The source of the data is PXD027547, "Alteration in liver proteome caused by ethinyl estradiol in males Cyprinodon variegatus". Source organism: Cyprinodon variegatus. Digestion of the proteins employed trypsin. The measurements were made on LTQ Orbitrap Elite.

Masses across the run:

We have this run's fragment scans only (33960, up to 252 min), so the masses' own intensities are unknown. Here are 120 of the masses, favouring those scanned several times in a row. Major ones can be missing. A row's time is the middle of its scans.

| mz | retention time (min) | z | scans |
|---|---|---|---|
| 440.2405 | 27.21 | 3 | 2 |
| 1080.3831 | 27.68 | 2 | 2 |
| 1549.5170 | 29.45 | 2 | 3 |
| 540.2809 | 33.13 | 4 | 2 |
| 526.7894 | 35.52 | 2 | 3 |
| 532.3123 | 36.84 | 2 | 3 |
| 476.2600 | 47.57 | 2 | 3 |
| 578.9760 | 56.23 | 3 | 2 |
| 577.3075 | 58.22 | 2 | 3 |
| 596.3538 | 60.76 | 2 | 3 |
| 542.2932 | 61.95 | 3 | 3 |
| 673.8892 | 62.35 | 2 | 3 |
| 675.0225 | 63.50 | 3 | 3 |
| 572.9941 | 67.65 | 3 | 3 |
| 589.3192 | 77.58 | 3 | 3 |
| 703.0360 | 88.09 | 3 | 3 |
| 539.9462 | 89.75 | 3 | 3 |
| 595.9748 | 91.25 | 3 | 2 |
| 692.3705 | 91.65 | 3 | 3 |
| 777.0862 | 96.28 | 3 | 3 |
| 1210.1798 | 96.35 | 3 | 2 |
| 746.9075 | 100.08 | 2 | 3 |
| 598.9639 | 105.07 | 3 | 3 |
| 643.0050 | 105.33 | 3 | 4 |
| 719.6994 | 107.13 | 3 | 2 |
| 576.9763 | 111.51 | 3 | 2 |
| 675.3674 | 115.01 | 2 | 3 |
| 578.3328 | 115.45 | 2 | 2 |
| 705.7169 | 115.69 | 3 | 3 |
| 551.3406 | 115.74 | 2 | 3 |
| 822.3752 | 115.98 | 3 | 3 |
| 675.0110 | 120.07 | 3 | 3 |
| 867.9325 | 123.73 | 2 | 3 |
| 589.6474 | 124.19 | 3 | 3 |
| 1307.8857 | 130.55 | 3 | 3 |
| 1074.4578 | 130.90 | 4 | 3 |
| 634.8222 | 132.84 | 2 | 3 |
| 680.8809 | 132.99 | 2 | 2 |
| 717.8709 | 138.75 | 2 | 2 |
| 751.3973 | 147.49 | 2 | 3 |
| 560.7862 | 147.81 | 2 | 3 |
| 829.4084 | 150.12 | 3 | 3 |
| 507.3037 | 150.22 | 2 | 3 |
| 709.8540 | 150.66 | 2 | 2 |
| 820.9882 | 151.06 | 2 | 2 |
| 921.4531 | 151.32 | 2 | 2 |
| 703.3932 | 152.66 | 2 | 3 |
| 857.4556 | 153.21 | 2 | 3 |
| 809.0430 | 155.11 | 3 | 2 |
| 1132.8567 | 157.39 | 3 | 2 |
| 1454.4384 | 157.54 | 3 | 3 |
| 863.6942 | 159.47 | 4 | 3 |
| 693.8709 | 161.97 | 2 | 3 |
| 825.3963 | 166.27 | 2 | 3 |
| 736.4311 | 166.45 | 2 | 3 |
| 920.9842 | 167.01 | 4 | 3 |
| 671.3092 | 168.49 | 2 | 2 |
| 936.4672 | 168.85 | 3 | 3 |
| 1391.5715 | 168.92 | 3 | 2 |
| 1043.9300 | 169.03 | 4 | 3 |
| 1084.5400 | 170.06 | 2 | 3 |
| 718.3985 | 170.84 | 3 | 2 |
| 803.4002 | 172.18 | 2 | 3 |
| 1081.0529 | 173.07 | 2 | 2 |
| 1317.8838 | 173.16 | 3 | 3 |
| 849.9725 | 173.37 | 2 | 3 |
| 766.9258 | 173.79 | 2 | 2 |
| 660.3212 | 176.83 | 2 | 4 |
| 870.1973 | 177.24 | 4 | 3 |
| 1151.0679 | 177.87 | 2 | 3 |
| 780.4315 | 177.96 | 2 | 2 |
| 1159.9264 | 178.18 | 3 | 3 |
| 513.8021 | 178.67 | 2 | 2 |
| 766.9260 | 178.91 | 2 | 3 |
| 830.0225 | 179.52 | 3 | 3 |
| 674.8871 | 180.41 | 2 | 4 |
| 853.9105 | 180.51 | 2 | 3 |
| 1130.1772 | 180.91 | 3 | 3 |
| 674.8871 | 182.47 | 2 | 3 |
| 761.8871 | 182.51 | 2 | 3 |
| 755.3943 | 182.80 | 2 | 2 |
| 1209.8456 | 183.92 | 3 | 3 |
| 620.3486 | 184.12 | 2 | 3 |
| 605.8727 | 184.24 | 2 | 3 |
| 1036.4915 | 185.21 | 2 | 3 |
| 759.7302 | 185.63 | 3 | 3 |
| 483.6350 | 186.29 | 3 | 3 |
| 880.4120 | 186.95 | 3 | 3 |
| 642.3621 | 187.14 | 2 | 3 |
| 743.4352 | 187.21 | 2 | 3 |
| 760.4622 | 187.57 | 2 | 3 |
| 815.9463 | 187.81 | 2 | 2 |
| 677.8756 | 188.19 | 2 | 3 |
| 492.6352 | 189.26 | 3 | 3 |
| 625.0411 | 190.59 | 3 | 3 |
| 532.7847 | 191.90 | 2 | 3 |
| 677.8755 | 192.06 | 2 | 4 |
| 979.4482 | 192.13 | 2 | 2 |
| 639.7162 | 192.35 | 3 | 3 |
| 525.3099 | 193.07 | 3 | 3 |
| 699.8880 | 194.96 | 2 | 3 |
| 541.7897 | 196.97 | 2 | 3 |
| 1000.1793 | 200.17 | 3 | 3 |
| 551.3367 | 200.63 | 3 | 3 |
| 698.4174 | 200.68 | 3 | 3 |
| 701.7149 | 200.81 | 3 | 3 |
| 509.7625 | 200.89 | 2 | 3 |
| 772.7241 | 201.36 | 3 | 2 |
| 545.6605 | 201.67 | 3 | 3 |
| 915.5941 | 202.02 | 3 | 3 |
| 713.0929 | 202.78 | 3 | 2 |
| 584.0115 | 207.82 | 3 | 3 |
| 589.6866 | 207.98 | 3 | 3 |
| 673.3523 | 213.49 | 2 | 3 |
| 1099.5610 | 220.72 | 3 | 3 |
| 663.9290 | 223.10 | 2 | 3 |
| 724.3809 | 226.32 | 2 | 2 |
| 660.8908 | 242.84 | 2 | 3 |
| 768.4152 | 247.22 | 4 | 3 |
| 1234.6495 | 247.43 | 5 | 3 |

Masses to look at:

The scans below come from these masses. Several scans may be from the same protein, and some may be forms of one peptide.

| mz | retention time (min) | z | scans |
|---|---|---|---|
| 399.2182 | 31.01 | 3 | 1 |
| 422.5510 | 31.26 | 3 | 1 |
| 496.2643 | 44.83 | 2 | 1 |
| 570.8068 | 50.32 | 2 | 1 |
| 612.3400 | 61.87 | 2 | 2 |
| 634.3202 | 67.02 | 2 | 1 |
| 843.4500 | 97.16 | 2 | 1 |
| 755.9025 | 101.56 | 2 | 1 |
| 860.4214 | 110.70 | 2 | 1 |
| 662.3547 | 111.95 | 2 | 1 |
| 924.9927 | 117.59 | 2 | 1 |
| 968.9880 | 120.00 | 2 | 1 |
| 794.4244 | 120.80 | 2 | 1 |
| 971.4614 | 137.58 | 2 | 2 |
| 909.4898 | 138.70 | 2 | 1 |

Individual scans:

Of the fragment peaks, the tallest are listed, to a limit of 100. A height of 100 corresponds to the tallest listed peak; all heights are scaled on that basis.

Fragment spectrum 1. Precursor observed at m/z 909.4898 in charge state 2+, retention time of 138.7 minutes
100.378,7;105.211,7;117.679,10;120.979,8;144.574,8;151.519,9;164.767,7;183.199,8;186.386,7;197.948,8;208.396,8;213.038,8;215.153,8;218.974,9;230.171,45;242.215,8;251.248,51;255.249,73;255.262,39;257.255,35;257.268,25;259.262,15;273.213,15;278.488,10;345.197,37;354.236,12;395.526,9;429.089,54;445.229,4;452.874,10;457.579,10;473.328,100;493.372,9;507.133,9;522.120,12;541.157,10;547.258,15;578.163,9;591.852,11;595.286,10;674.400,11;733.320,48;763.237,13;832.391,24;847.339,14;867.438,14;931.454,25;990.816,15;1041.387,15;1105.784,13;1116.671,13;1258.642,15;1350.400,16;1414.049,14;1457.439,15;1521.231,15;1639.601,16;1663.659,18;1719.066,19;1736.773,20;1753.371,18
Peptide candidates: {"(+229.16)-N(+0.98)SDADVVIWDPK(+229.16)": "99%"}
Protein: Dihydropyrimidinase (A0A3Q2CQB2)
Peaks accounted for:
y2: 473.328
b1: 345.197
b3: 547.258
b5: 733.320
b6: 832.391
b7: 931.454
intact tag: 230.171

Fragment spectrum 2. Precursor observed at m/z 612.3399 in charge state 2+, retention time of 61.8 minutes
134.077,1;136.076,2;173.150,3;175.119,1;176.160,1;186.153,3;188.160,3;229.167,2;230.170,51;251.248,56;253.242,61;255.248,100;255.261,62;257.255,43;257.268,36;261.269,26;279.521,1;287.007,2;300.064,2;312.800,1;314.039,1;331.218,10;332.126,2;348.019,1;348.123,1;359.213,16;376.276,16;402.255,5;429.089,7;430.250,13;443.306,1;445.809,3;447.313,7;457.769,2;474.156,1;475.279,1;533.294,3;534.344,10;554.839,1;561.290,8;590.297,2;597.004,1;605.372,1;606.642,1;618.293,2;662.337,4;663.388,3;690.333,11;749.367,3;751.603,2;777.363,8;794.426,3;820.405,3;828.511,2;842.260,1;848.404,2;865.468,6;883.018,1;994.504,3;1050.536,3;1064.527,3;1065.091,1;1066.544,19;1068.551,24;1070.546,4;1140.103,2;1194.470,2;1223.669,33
Peptide candidates: {"(+229.16)-EAMESAK(+229.16)": "99%"}
Protein: Pre-mRNA-processing factor 39 (A0A3Q2D3N2)
Peaks accounted for:
y1: 376.276
y2: 447.313
y3: 534.344
y4: 663.388
y5: 794.426
y6: 865.468
b1: 359.213
b2: 430.250
b3: 561.290
b4: 690.333
b5: 777.363
b6: 848.404
a1: 331.218
a2: 402.255
a3: 533.294
a4: 662.337
a5: 749.367
a6: 820.405
prec: 1223.669
intact tag: 230.170

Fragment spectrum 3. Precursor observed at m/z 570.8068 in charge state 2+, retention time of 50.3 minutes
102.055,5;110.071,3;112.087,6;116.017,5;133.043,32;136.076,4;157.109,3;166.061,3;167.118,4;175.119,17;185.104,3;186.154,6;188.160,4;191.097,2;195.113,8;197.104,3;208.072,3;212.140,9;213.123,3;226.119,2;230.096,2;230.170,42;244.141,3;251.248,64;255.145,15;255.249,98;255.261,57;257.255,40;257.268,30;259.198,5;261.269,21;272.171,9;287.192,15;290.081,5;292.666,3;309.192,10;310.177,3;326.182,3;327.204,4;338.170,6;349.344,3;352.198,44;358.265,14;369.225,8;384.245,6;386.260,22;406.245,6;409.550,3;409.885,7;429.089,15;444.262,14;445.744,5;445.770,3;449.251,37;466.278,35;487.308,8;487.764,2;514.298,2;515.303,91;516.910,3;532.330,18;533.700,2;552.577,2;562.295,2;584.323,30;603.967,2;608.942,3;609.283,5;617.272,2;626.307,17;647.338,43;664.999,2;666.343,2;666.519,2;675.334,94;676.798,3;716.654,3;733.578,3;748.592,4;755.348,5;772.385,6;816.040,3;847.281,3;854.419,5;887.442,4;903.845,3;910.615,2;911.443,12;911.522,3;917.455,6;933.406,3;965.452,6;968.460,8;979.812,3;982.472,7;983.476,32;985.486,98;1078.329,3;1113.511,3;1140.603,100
Peptide candidates: {"(+229.16)-GVEC(+57.02)PPPR": "99%"}
Protein: Lysine--tRNA ligase (A0A3Q2DCB8)
Peaks accounted for:
y1: 175.119
y2: 272.171
y3: 369.225
y4: 466.278
y5: 626.307
y6: 755.348
y7: 854.419
b1: 287.192
b2: 386.260
b3: 515.303
b4: 675.334
b5: 772.385
y1-H2O: 157.109
y2-NH3: 255.145
y3-NH3: 352.198
y4-NH3: 449.251
y5-NH3: 609.283
a1: 259.198
a2: 358.265
a3: 487.308
a4: 647.338
prec-NH3^2+: 562.295
prec: 1140.603
imm E: 102.055
imm R-NH3: 112.087
imm C(cam): 133.043
intact tag: 230.170

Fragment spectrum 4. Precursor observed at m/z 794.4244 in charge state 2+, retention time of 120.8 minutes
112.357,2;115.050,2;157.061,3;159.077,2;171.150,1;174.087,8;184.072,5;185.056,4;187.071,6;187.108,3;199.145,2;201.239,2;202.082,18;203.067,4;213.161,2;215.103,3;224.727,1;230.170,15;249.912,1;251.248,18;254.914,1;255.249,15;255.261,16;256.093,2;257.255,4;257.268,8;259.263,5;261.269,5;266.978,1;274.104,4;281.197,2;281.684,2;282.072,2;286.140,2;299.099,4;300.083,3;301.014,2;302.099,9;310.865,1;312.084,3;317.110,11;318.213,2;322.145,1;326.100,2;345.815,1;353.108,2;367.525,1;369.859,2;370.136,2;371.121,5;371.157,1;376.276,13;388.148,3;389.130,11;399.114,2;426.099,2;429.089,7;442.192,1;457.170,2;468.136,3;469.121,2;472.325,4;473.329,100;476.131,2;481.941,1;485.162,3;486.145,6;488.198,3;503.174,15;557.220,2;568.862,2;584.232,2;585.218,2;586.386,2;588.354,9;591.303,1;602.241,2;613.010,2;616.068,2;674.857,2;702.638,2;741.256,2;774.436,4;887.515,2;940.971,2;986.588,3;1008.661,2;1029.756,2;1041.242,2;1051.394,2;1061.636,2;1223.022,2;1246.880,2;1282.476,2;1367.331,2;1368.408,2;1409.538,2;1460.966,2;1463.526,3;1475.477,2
Peptide candidates: {"NSDADVVIWDPK(+229.16)": "90%"}
Protein: Dihydropyrimidinase (A0A3Q2CQB2)
Peaks accounted for:
y1: 376.276
y2: 473.329
y3: 588.354
y4: 774.436
y5: 887.515
y6: 986.588
b2: 202.082
b3: 317.110
b4: 388.148
b5: 503.174
b6: 602.241
b2-H2O: 184.072
b2-NH3: 185.056
b3-H2O: 299.099
b3-NH3: 300.083
b4-H2O: 370.136
b4-NH3: 371.121
b5-H2O: 485.162
b5-NH3: 486.145
b6-H2O: 584.232
b6-NH3: 585.218
a2: 174.087
DA-CO internal: 159.077
VV-CO internal: 171.150
DA internal: 187.071
DV-CO internal: 187.108
VV internal: 199.145
SD internal: 203.067
VI internal: 213.161
DV internal: 215.103
SDA-H2O internal: 256.093
SDA internal: 274.104
ADV internal: 286.140
DAD internal: 302.099
SDAD internal: 389.130
intact tag: 230.170

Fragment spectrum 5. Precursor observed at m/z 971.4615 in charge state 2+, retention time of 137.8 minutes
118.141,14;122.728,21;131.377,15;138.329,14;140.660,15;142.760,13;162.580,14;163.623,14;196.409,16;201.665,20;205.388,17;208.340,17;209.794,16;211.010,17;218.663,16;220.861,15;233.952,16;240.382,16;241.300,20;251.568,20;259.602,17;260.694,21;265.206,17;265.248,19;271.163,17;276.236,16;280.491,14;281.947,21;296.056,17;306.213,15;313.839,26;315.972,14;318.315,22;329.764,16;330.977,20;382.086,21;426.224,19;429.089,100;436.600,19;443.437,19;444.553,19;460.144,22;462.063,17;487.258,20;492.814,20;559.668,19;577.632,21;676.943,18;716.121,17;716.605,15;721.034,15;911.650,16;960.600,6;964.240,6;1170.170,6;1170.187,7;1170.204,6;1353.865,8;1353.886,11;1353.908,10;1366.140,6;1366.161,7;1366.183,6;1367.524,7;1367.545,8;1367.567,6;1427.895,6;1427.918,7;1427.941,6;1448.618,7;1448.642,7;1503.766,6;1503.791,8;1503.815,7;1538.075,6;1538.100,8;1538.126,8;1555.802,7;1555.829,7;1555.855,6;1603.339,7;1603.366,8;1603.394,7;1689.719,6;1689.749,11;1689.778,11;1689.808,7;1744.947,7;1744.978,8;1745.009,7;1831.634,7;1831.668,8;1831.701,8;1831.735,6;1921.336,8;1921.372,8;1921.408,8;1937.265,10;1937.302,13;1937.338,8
Peptide candidates: unassigned

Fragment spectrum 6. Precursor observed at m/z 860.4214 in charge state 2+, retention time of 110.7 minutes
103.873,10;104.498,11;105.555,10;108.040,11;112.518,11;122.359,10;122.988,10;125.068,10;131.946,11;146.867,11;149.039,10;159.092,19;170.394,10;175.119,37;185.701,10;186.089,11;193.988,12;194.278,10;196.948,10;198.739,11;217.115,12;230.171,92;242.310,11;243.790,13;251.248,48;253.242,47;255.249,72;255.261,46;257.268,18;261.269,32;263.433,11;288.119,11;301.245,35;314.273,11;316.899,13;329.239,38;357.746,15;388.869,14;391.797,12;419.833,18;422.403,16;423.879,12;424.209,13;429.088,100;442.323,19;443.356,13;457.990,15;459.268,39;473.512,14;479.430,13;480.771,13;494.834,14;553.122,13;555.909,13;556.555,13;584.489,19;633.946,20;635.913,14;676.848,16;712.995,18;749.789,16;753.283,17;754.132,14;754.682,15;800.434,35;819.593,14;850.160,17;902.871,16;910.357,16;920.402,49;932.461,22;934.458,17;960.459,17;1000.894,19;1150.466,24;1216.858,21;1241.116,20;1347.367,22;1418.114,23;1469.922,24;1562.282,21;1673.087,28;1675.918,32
Peptide candidates: {"(+229.16)-VIQDN(+0.98)C(+57.02)WDVNAR": "99%"}
Protein: 2-amino-3-carboxymuconate-6-semialdehyde decarboxylase (A0A3Q2EHB3)
Peaks accounted for:
y1: 175.119
y4: 459.268
y7: 920.402
y9: 1150.466
b1: 329.239
b2: 442.323
b5: 800.434
b6: 960.459
a1: 301.245
imm W: 159.092
intact tag: 230.171

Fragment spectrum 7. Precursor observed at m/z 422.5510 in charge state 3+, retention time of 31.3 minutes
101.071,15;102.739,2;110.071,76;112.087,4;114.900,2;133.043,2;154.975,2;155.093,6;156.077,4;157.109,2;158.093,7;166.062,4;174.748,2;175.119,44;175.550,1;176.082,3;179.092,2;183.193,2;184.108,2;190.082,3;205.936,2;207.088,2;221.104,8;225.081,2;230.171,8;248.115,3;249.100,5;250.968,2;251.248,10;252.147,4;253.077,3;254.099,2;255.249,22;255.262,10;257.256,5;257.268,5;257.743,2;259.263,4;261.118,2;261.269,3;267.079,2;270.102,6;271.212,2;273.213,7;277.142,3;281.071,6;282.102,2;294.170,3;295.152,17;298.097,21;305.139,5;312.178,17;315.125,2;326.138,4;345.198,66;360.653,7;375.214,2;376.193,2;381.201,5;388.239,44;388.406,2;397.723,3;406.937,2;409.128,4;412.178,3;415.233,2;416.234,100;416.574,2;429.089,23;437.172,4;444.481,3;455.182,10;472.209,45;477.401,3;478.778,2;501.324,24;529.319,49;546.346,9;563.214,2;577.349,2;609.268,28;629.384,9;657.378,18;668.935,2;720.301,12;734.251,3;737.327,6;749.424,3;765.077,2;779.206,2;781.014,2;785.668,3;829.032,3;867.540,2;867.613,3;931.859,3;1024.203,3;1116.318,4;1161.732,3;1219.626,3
Peptide candidates: {"(+229.16)-DALQHC(+57.02)HR": "99%"}
Protein: Alanine--glyoxylate aminotransferase (A0A3Q2GMP5)
Peaks accounted for:
y1: 175.119
y2: 312.178
y3: 472.209
y4: 609.268
y4^2+: 305.139
y5: 737.327
b1: 345.198
b2: 416.234
b3: 529.319
b4: 657.378
b5^2+: 397.723
y1-H2O: 157.109
y1-NH3: 158.093
y2-H2O: 294.170
y2-NH3: 295.152
y3-NH3: 455.182
y5-NH3: 720.301
y5-NH3^2+: 360.653
a2: 388.239
a3: 501.324
a4: 629.384
HC(+57.02)-CO internal: 270.102
HC(+57.02) internal: 298.097
QHC(+57.02)H internal: 563.214
imm Q: 101.071
imm H: 110.071
imm R-NH3: 112.087
imm C(cam): 133.043
intact tag: 230.171

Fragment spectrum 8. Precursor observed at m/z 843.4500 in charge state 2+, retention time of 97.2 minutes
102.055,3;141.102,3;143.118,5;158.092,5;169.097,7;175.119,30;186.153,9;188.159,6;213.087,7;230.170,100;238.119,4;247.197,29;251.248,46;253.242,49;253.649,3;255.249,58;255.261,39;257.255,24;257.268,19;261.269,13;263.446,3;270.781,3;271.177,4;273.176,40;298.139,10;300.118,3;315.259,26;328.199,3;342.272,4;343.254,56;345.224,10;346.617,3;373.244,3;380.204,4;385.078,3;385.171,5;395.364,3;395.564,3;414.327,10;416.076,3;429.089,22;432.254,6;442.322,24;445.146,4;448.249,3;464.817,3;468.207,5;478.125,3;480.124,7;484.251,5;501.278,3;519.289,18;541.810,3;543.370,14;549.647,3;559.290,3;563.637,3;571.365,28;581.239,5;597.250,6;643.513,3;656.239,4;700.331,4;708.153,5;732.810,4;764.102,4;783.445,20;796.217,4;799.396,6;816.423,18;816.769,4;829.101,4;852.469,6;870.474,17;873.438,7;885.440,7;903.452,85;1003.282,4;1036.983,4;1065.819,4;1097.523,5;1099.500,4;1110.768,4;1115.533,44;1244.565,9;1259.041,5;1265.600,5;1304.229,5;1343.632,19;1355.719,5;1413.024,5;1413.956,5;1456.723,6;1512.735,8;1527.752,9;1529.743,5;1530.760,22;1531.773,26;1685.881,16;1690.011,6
Peptide candidates: {"(+229.16)-LVEPDSPAESSGLR": "99%"}
Protein: Na(+)/H(+) exchange regulatory cofactor NHE-RF1 (NHERF1, A0A3Q2FX84)
Peaks accounted for:
y1: 175.119
y3: 345.224
y4: 432.254
y5: 519.289
y8: 816.423
y9: 903.452
y11: 1115.533
y12: 1244.565
y13: 1343.632
b1: 343.254
b2: 442.322
b3: 571.365
b5: 783.445
b6: 870.474
y1-NH3: 158.092
y2-NH3: 271.177
y3-NH3: 328.199
y5-H2O: 501.278
y8-NH3: 799.396
y9-H2O: 885.440
y11-H2O: 1097.523
b6-H2O: 852.469
a1: 315.259
a2: 414.327
a3: 543.370
prec: 1685.881
PAE internal: 298.139
PDS internal: 300.118
SPAE internal: 385.171
PDSPA internal: 468.207
PDSPAE internal: 597.250
imm E: 102.055
intact tag: 230.170

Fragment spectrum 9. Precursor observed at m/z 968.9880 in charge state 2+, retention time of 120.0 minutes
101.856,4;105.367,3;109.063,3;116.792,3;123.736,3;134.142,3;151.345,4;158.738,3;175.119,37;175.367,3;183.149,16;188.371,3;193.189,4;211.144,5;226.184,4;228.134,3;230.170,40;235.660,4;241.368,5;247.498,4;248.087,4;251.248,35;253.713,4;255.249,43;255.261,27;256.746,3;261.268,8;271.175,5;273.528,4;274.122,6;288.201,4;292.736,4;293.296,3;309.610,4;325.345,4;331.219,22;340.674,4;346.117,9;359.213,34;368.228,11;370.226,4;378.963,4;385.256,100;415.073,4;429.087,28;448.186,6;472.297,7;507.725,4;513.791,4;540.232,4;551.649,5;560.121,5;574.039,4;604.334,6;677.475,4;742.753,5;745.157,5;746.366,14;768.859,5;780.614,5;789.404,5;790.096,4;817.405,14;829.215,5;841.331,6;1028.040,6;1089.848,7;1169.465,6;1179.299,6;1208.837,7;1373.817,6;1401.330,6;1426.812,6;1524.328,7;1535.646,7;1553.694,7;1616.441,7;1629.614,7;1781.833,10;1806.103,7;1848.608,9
Peptide candidates: {"(+229.16)-EIC(+57.02)NAYTELNDPIR": "80%", "none of these": "20%"}
Protein: Lysine--tRNA ligase (A0A3Q2DCB8), if the peptide is right
Peaks accounted for:
y1: 175.119
y2: 288.201
y3: 385.256
b1: 359.213
b2: 472.297
b4: 746.366
b5: 817.405
y2-NH3: 271.175
y3-NH3: 368.228
a1: 331.219
a3: 604.334
C(+57.02)NA internal: 346.117
intact tag: 230.170

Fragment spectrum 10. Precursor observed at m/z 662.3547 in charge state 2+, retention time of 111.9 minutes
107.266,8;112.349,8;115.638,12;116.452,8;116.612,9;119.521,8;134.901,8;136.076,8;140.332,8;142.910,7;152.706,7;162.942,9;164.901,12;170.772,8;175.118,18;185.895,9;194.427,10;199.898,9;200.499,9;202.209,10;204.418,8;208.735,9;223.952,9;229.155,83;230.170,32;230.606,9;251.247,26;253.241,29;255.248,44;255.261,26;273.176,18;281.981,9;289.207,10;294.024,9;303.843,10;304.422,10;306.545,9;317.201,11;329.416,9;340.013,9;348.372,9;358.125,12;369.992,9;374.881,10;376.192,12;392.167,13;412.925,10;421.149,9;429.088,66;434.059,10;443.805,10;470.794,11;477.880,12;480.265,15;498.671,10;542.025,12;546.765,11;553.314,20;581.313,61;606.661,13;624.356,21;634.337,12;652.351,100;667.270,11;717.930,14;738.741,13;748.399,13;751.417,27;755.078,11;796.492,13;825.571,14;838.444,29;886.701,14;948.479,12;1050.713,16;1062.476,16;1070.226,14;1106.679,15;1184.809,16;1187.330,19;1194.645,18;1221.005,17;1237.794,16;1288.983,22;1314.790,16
Peptide candidates: {"(+229.16)-SYTAVSEQPL": "99%"}
Protein: F-box only protein (A0A3Q2G2S9)
Peaks accounted for:
y2: 229.155
b1: 317.201
b2: 480.265
b3: 581.313
b4: 652.351
b5: 751.417
b6: 838.444
b4-H2O: 634.337
a1: 289.207
a3: 553.314
a4: 624.356
imm Y: 136.076
intact tag: 230.170

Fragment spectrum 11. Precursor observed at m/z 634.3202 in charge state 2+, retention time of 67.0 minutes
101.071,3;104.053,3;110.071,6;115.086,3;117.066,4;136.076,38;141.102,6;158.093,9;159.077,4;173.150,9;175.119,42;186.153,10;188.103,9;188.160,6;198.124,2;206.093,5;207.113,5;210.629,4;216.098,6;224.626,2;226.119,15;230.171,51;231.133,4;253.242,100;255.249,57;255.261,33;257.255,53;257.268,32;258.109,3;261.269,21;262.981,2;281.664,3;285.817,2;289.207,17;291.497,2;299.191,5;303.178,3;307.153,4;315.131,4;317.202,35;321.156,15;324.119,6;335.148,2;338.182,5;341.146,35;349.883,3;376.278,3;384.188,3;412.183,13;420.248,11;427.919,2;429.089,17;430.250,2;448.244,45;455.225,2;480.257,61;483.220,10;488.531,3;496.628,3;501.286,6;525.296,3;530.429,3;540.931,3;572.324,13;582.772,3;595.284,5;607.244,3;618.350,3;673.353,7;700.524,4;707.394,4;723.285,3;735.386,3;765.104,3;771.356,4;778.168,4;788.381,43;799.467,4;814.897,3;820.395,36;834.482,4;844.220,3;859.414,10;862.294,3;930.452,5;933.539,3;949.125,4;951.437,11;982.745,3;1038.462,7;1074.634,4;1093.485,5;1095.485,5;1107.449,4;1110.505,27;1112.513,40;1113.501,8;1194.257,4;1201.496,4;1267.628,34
Peptide candidates: {"(+229.16)-SMPQDAAYR": "99%"}
Protein: NADH dehydrogenase [ubiquinone] 1 alpha subcomplex subunit 5 (A0A3Q2D9L7)
Peaks accounted for:
y1: 175.119
y2: 338.182
y4: 480.257
y5: 595.284
y7: 820.395
y8: 951.437
b1: 317.202
b2: 448.244
b4: 673.353
b5: 788.381
b6: 859.414
b7: 930.452
y1-NH3: 158.093
y2-NH3: 321.156
b5-NH3: 771.356
a1: 289.207
a2: 420.248
prec: 1267.628
DAA internal: 258.109
QDA internal: 315.131
PQD internal: 341.146
PQDA internal: 412.183
PQDAA internal: 483.220
imm Q: 101.071
imm M: 104.053
imm Y: 136.076
intact tag: 230.171

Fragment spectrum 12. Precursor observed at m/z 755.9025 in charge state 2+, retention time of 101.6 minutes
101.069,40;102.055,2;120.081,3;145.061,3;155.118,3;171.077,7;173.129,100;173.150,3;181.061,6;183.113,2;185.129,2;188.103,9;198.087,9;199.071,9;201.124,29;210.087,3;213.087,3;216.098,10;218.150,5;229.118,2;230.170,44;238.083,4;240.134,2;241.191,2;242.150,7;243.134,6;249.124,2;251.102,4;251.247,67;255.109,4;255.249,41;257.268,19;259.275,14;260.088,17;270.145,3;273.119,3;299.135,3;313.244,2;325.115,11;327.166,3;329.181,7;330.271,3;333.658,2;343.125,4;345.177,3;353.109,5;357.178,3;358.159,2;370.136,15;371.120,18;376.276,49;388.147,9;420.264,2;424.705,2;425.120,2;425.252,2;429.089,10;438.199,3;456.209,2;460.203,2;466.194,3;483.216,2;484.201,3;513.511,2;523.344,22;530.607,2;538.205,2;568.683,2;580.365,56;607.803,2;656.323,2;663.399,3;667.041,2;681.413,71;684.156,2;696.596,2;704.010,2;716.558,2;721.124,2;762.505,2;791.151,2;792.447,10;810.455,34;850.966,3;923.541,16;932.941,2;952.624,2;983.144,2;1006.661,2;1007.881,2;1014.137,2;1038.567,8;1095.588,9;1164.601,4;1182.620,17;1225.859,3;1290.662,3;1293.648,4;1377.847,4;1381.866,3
Peptide candidates: unknown

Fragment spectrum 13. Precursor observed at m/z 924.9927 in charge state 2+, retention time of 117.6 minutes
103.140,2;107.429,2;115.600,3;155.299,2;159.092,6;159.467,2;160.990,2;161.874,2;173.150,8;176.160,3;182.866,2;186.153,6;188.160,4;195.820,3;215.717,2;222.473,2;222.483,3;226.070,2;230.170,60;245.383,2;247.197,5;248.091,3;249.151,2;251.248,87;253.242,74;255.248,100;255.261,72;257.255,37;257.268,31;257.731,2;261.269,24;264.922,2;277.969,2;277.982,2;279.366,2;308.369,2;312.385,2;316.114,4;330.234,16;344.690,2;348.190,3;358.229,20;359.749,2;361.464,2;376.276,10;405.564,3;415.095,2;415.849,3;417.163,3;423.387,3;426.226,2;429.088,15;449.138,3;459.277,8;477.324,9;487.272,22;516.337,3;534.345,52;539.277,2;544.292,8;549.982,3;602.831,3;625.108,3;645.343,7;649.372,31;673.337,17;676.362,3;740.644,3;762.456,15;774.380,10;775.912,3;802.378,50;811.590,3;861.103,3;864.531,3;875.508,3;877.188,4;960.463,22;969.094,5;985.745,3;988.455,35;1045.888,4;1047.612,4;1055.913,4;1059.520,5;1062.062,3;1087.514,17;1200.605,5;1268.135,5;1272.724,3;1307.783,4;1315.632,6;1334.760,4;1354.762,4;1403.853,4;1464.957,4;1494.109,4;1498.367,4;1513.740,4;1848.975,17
Peptide candidates: {"(+229.16)-QEGEEWVLN(+0.98)GTK(+229.16)": "99%"}
Protein: Short-chain specific acyl-CoA dehydrogenase, mitochondrial (A0A3Q2CNT5)
Peaks accounted for:
y1: 376.276
y2: 477.324
y3: 534.345
y4: 649.372
y5: 762.456
y7: 1047.612
b1: 358.229
b2: 487.272
b3: 544.292
b4: 673.337
b5: 802.378
b6: 988.455
b7: 1087.514
b8: 1200.605
b9: 1315.632
y3-H2O: 516.337
a1: 330.234
a2: 459.277
a4: 645.343
a5: 774.380
a6: 960.463
prec: 1848.975
EGE internal: 316.114
imm W: 159.092
intact tag: 230.170

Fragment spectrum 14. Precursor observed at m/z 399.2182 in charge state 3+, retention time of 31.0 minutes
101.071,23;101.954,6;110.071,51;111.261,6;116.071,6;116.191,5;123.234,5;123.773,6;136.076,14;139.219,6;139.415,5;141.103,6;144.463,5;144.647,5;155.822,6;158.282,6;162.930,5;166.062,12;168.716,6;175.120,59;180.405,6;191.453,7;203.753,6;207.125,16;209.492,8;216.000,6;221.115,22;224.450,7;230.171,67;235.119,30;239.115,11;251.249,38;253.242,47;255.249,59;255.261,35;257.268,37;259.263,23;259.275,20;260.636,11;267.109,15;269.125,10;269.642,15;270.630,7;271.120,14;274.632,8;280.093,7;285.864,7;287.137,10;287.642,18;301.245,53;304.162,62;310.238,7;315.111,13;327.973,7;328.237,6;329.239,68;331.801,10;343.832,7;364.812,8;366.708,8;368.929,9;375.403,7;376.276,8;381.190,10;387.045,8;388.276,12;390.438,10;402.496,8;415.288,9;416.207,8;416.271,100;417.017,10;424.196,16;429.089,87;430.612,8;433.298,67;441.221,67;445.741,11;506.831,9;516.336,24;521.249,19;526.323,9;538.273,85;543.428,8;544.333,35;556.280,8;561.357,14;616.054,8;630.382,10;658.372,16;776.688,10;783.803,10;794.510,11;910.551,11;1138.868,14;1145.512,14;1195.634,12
Peptide candidates: {"(+229.16)-VSQNPHER": "99%"}
Protein: NADH dehydrogenase [ubiquinone] 1 alpha subcomplex subunit 5 (A0A3Q2D9L7)
Peaks accounted for:
y1: 175.120
y2: 304.162
y3: 441.221
y3^2+: 221.115
y4: 538.273
y4^2+: 269.642
b1: 329.239
b2: 416.271
b3: 544.333
b4: 658.372
y2-NH3: 287.137
y3-NH3: 424.196
y4-NH3: 521.249
y4-H2O^2+: 260.636
b3-H2O: 526.323
a1: 301.245
a2: 388.276
a3: 516.336
a4: 630.382
prec: 1195.634
imm Q: 101.071
imm H: 110.071
intact tag: 230.171

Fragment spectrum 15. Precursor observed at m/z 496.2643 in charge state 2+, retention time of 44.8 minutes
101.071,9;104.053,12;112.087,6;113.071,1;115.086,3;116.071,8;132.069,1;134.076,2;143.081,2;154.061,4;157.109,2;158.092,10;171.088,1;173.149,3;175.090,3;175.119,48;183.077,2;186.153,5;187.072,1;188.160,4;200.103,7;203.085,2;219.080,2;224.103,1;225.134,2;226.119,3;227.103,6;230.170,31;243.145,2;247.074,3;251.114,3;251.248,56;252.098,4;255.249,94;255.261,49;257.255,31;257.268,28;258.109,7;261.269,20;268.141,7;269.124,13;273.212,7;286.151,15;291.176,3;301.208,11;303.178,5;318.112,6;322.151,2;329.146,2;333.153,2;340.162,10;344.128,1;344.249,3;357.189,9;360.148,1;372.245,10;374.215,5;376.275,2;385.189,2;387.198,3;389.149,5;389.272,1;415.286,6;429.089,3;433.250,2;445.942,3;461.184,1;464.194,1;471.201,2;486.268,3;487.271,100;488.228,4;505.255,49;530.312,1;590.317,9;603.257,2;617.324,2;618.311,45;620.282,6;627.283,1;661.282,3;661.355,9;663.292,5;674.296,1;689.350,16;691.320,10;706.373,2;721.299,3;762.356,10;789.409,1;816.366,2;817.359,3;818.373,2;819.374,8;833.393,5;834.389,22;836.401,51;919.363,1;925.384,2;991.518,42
Peptide candidates: {"(+229.16)-AADMAQR": "99%"}
Protein: Alanine--glyoxylate aminotransferase (A0A3Q2GMP5)
Peaks accounted for:
y1: 175.119
y2: 303.178
y3: 374.215
y4: 505.255
y5: 620.282
y6: 691.320
b1: 301.208
b2: 372.245
b3: 487.271
b4: 618.311
b5: 689.350
y1-H2O: 157.109
y1-NH3: 158.092
y2-NH3: 286.151
y3-NH3: 357.189
y4-NH3: 488.228
y5-NH3: 603.257
y6-NH3: 674.296
a1: 273.212
a2: 344.249
a4: 590.317
a5: 661.355
prec: 991.518
ADM internal: 318.112
ADMA internal: 389.149
imm Q: 101.071
imm M: 104.053
imm R-NH3: 112.087
intact tag: 230.170

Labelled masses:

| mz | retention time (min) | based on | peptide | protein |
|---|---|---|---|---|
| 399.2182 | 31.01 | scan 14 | (+229.16)-VSQNPHER | NADH dehydrogenase [ubiquinone] 1 alpha subcomplex subunit 5 (A0A3Q2D9L7) |
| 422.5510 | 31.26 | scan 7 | (+229.16)-DALQHC(+57.02)HR | Alanine--glyoxylate aminotransferase (A0A3Q2GMP5) |
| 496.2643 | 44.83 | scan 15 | (+229.16)-AADMAQR | Alanine--glyoxylate aminotransferase (A0A3Q2GMP5) |
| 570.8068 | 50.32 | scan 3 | (+229.16)-GVEC(+57.02)PPPR | Lysine--tRNA ligase (A0A3Q2DCB8) |
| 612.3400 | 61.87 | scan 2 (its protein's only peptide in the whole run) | (+229.16)-EAMESAK(+229.16) | Pre-mRNA-processing factor 39 (A0A3Q2D3N2) (rests on one peptide) |
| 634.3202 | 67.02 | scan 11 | (+229.16)-SMPQDAAYR | NADH dehydrogenase [ubiquinone] 1 alpha subcomplex subunit 5 (A0A3Q2D9L7) |
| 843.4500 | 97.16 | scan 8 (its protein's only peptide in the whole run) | (+229.16)-LVEPDSPAESSGLR | NHERF1 (rests on one peptide) |
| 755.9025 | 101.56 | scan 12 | unlabelled | - |
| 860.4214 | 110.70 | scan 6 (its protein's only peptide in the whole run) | (+229.16)-VIQDN(+0.98)C(+57.02)WDVNAR | 2-amino-3-carboxymuconate-6-semialdehyde decarboxylase (A0A3Q2EHB3) (rests on one peptide) |
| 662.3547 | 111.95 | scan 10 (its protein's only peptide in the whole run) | (+229.16)-SYTAVSEQPL | F-box only protein (A0A3Q2G2S9) (rests on one peptide) |
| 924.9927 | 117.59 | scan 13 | (+229.16)-QEGEEWVLN(+0.98)GTK(+229.16) | Short-chain specific acyl-CoA dehydrogenase, mitochondrial (A0A3Q2CNT5) |
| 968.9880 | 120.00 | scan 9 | (+229.16)-EIC(+57.02)NAYTELNDPIR (uncertain) | Lysine--tRNA ligase (A0A3Q2DCB8), if the peptide is right |
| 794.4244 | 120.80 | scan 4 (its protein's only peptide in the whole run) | NSDADVVIWDPK(+229.16) | Dihydropyrimidinase (A0A3Q2CQB2) (rests on one peptide) |
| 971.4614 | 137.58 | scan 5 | unlabelled | - |
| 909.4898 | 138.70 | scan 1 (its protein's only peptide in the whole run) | (+229.16)-N(+0.98)SDADVVIWDPK(+229.16) | Dihydropyrimidinase (A0A3Q2CQB2) (rests on one peptide) |

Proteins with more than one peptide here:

- Scans 7 and 15: 2 peptides of Alanine--glyoxylate aminotransferase (A0A3Q2GMP5). These scans cover residues 110-116 and 381-388 of its 391 residues.
- Scans 11 and 14: 2 peptides of NADH dehydrogenase [ubiquinone] 1 alpha subcomplex subunit 5 (A0A3Q2D9L7). These scans cover residues 16-23 and 37-45 of its 96 residues.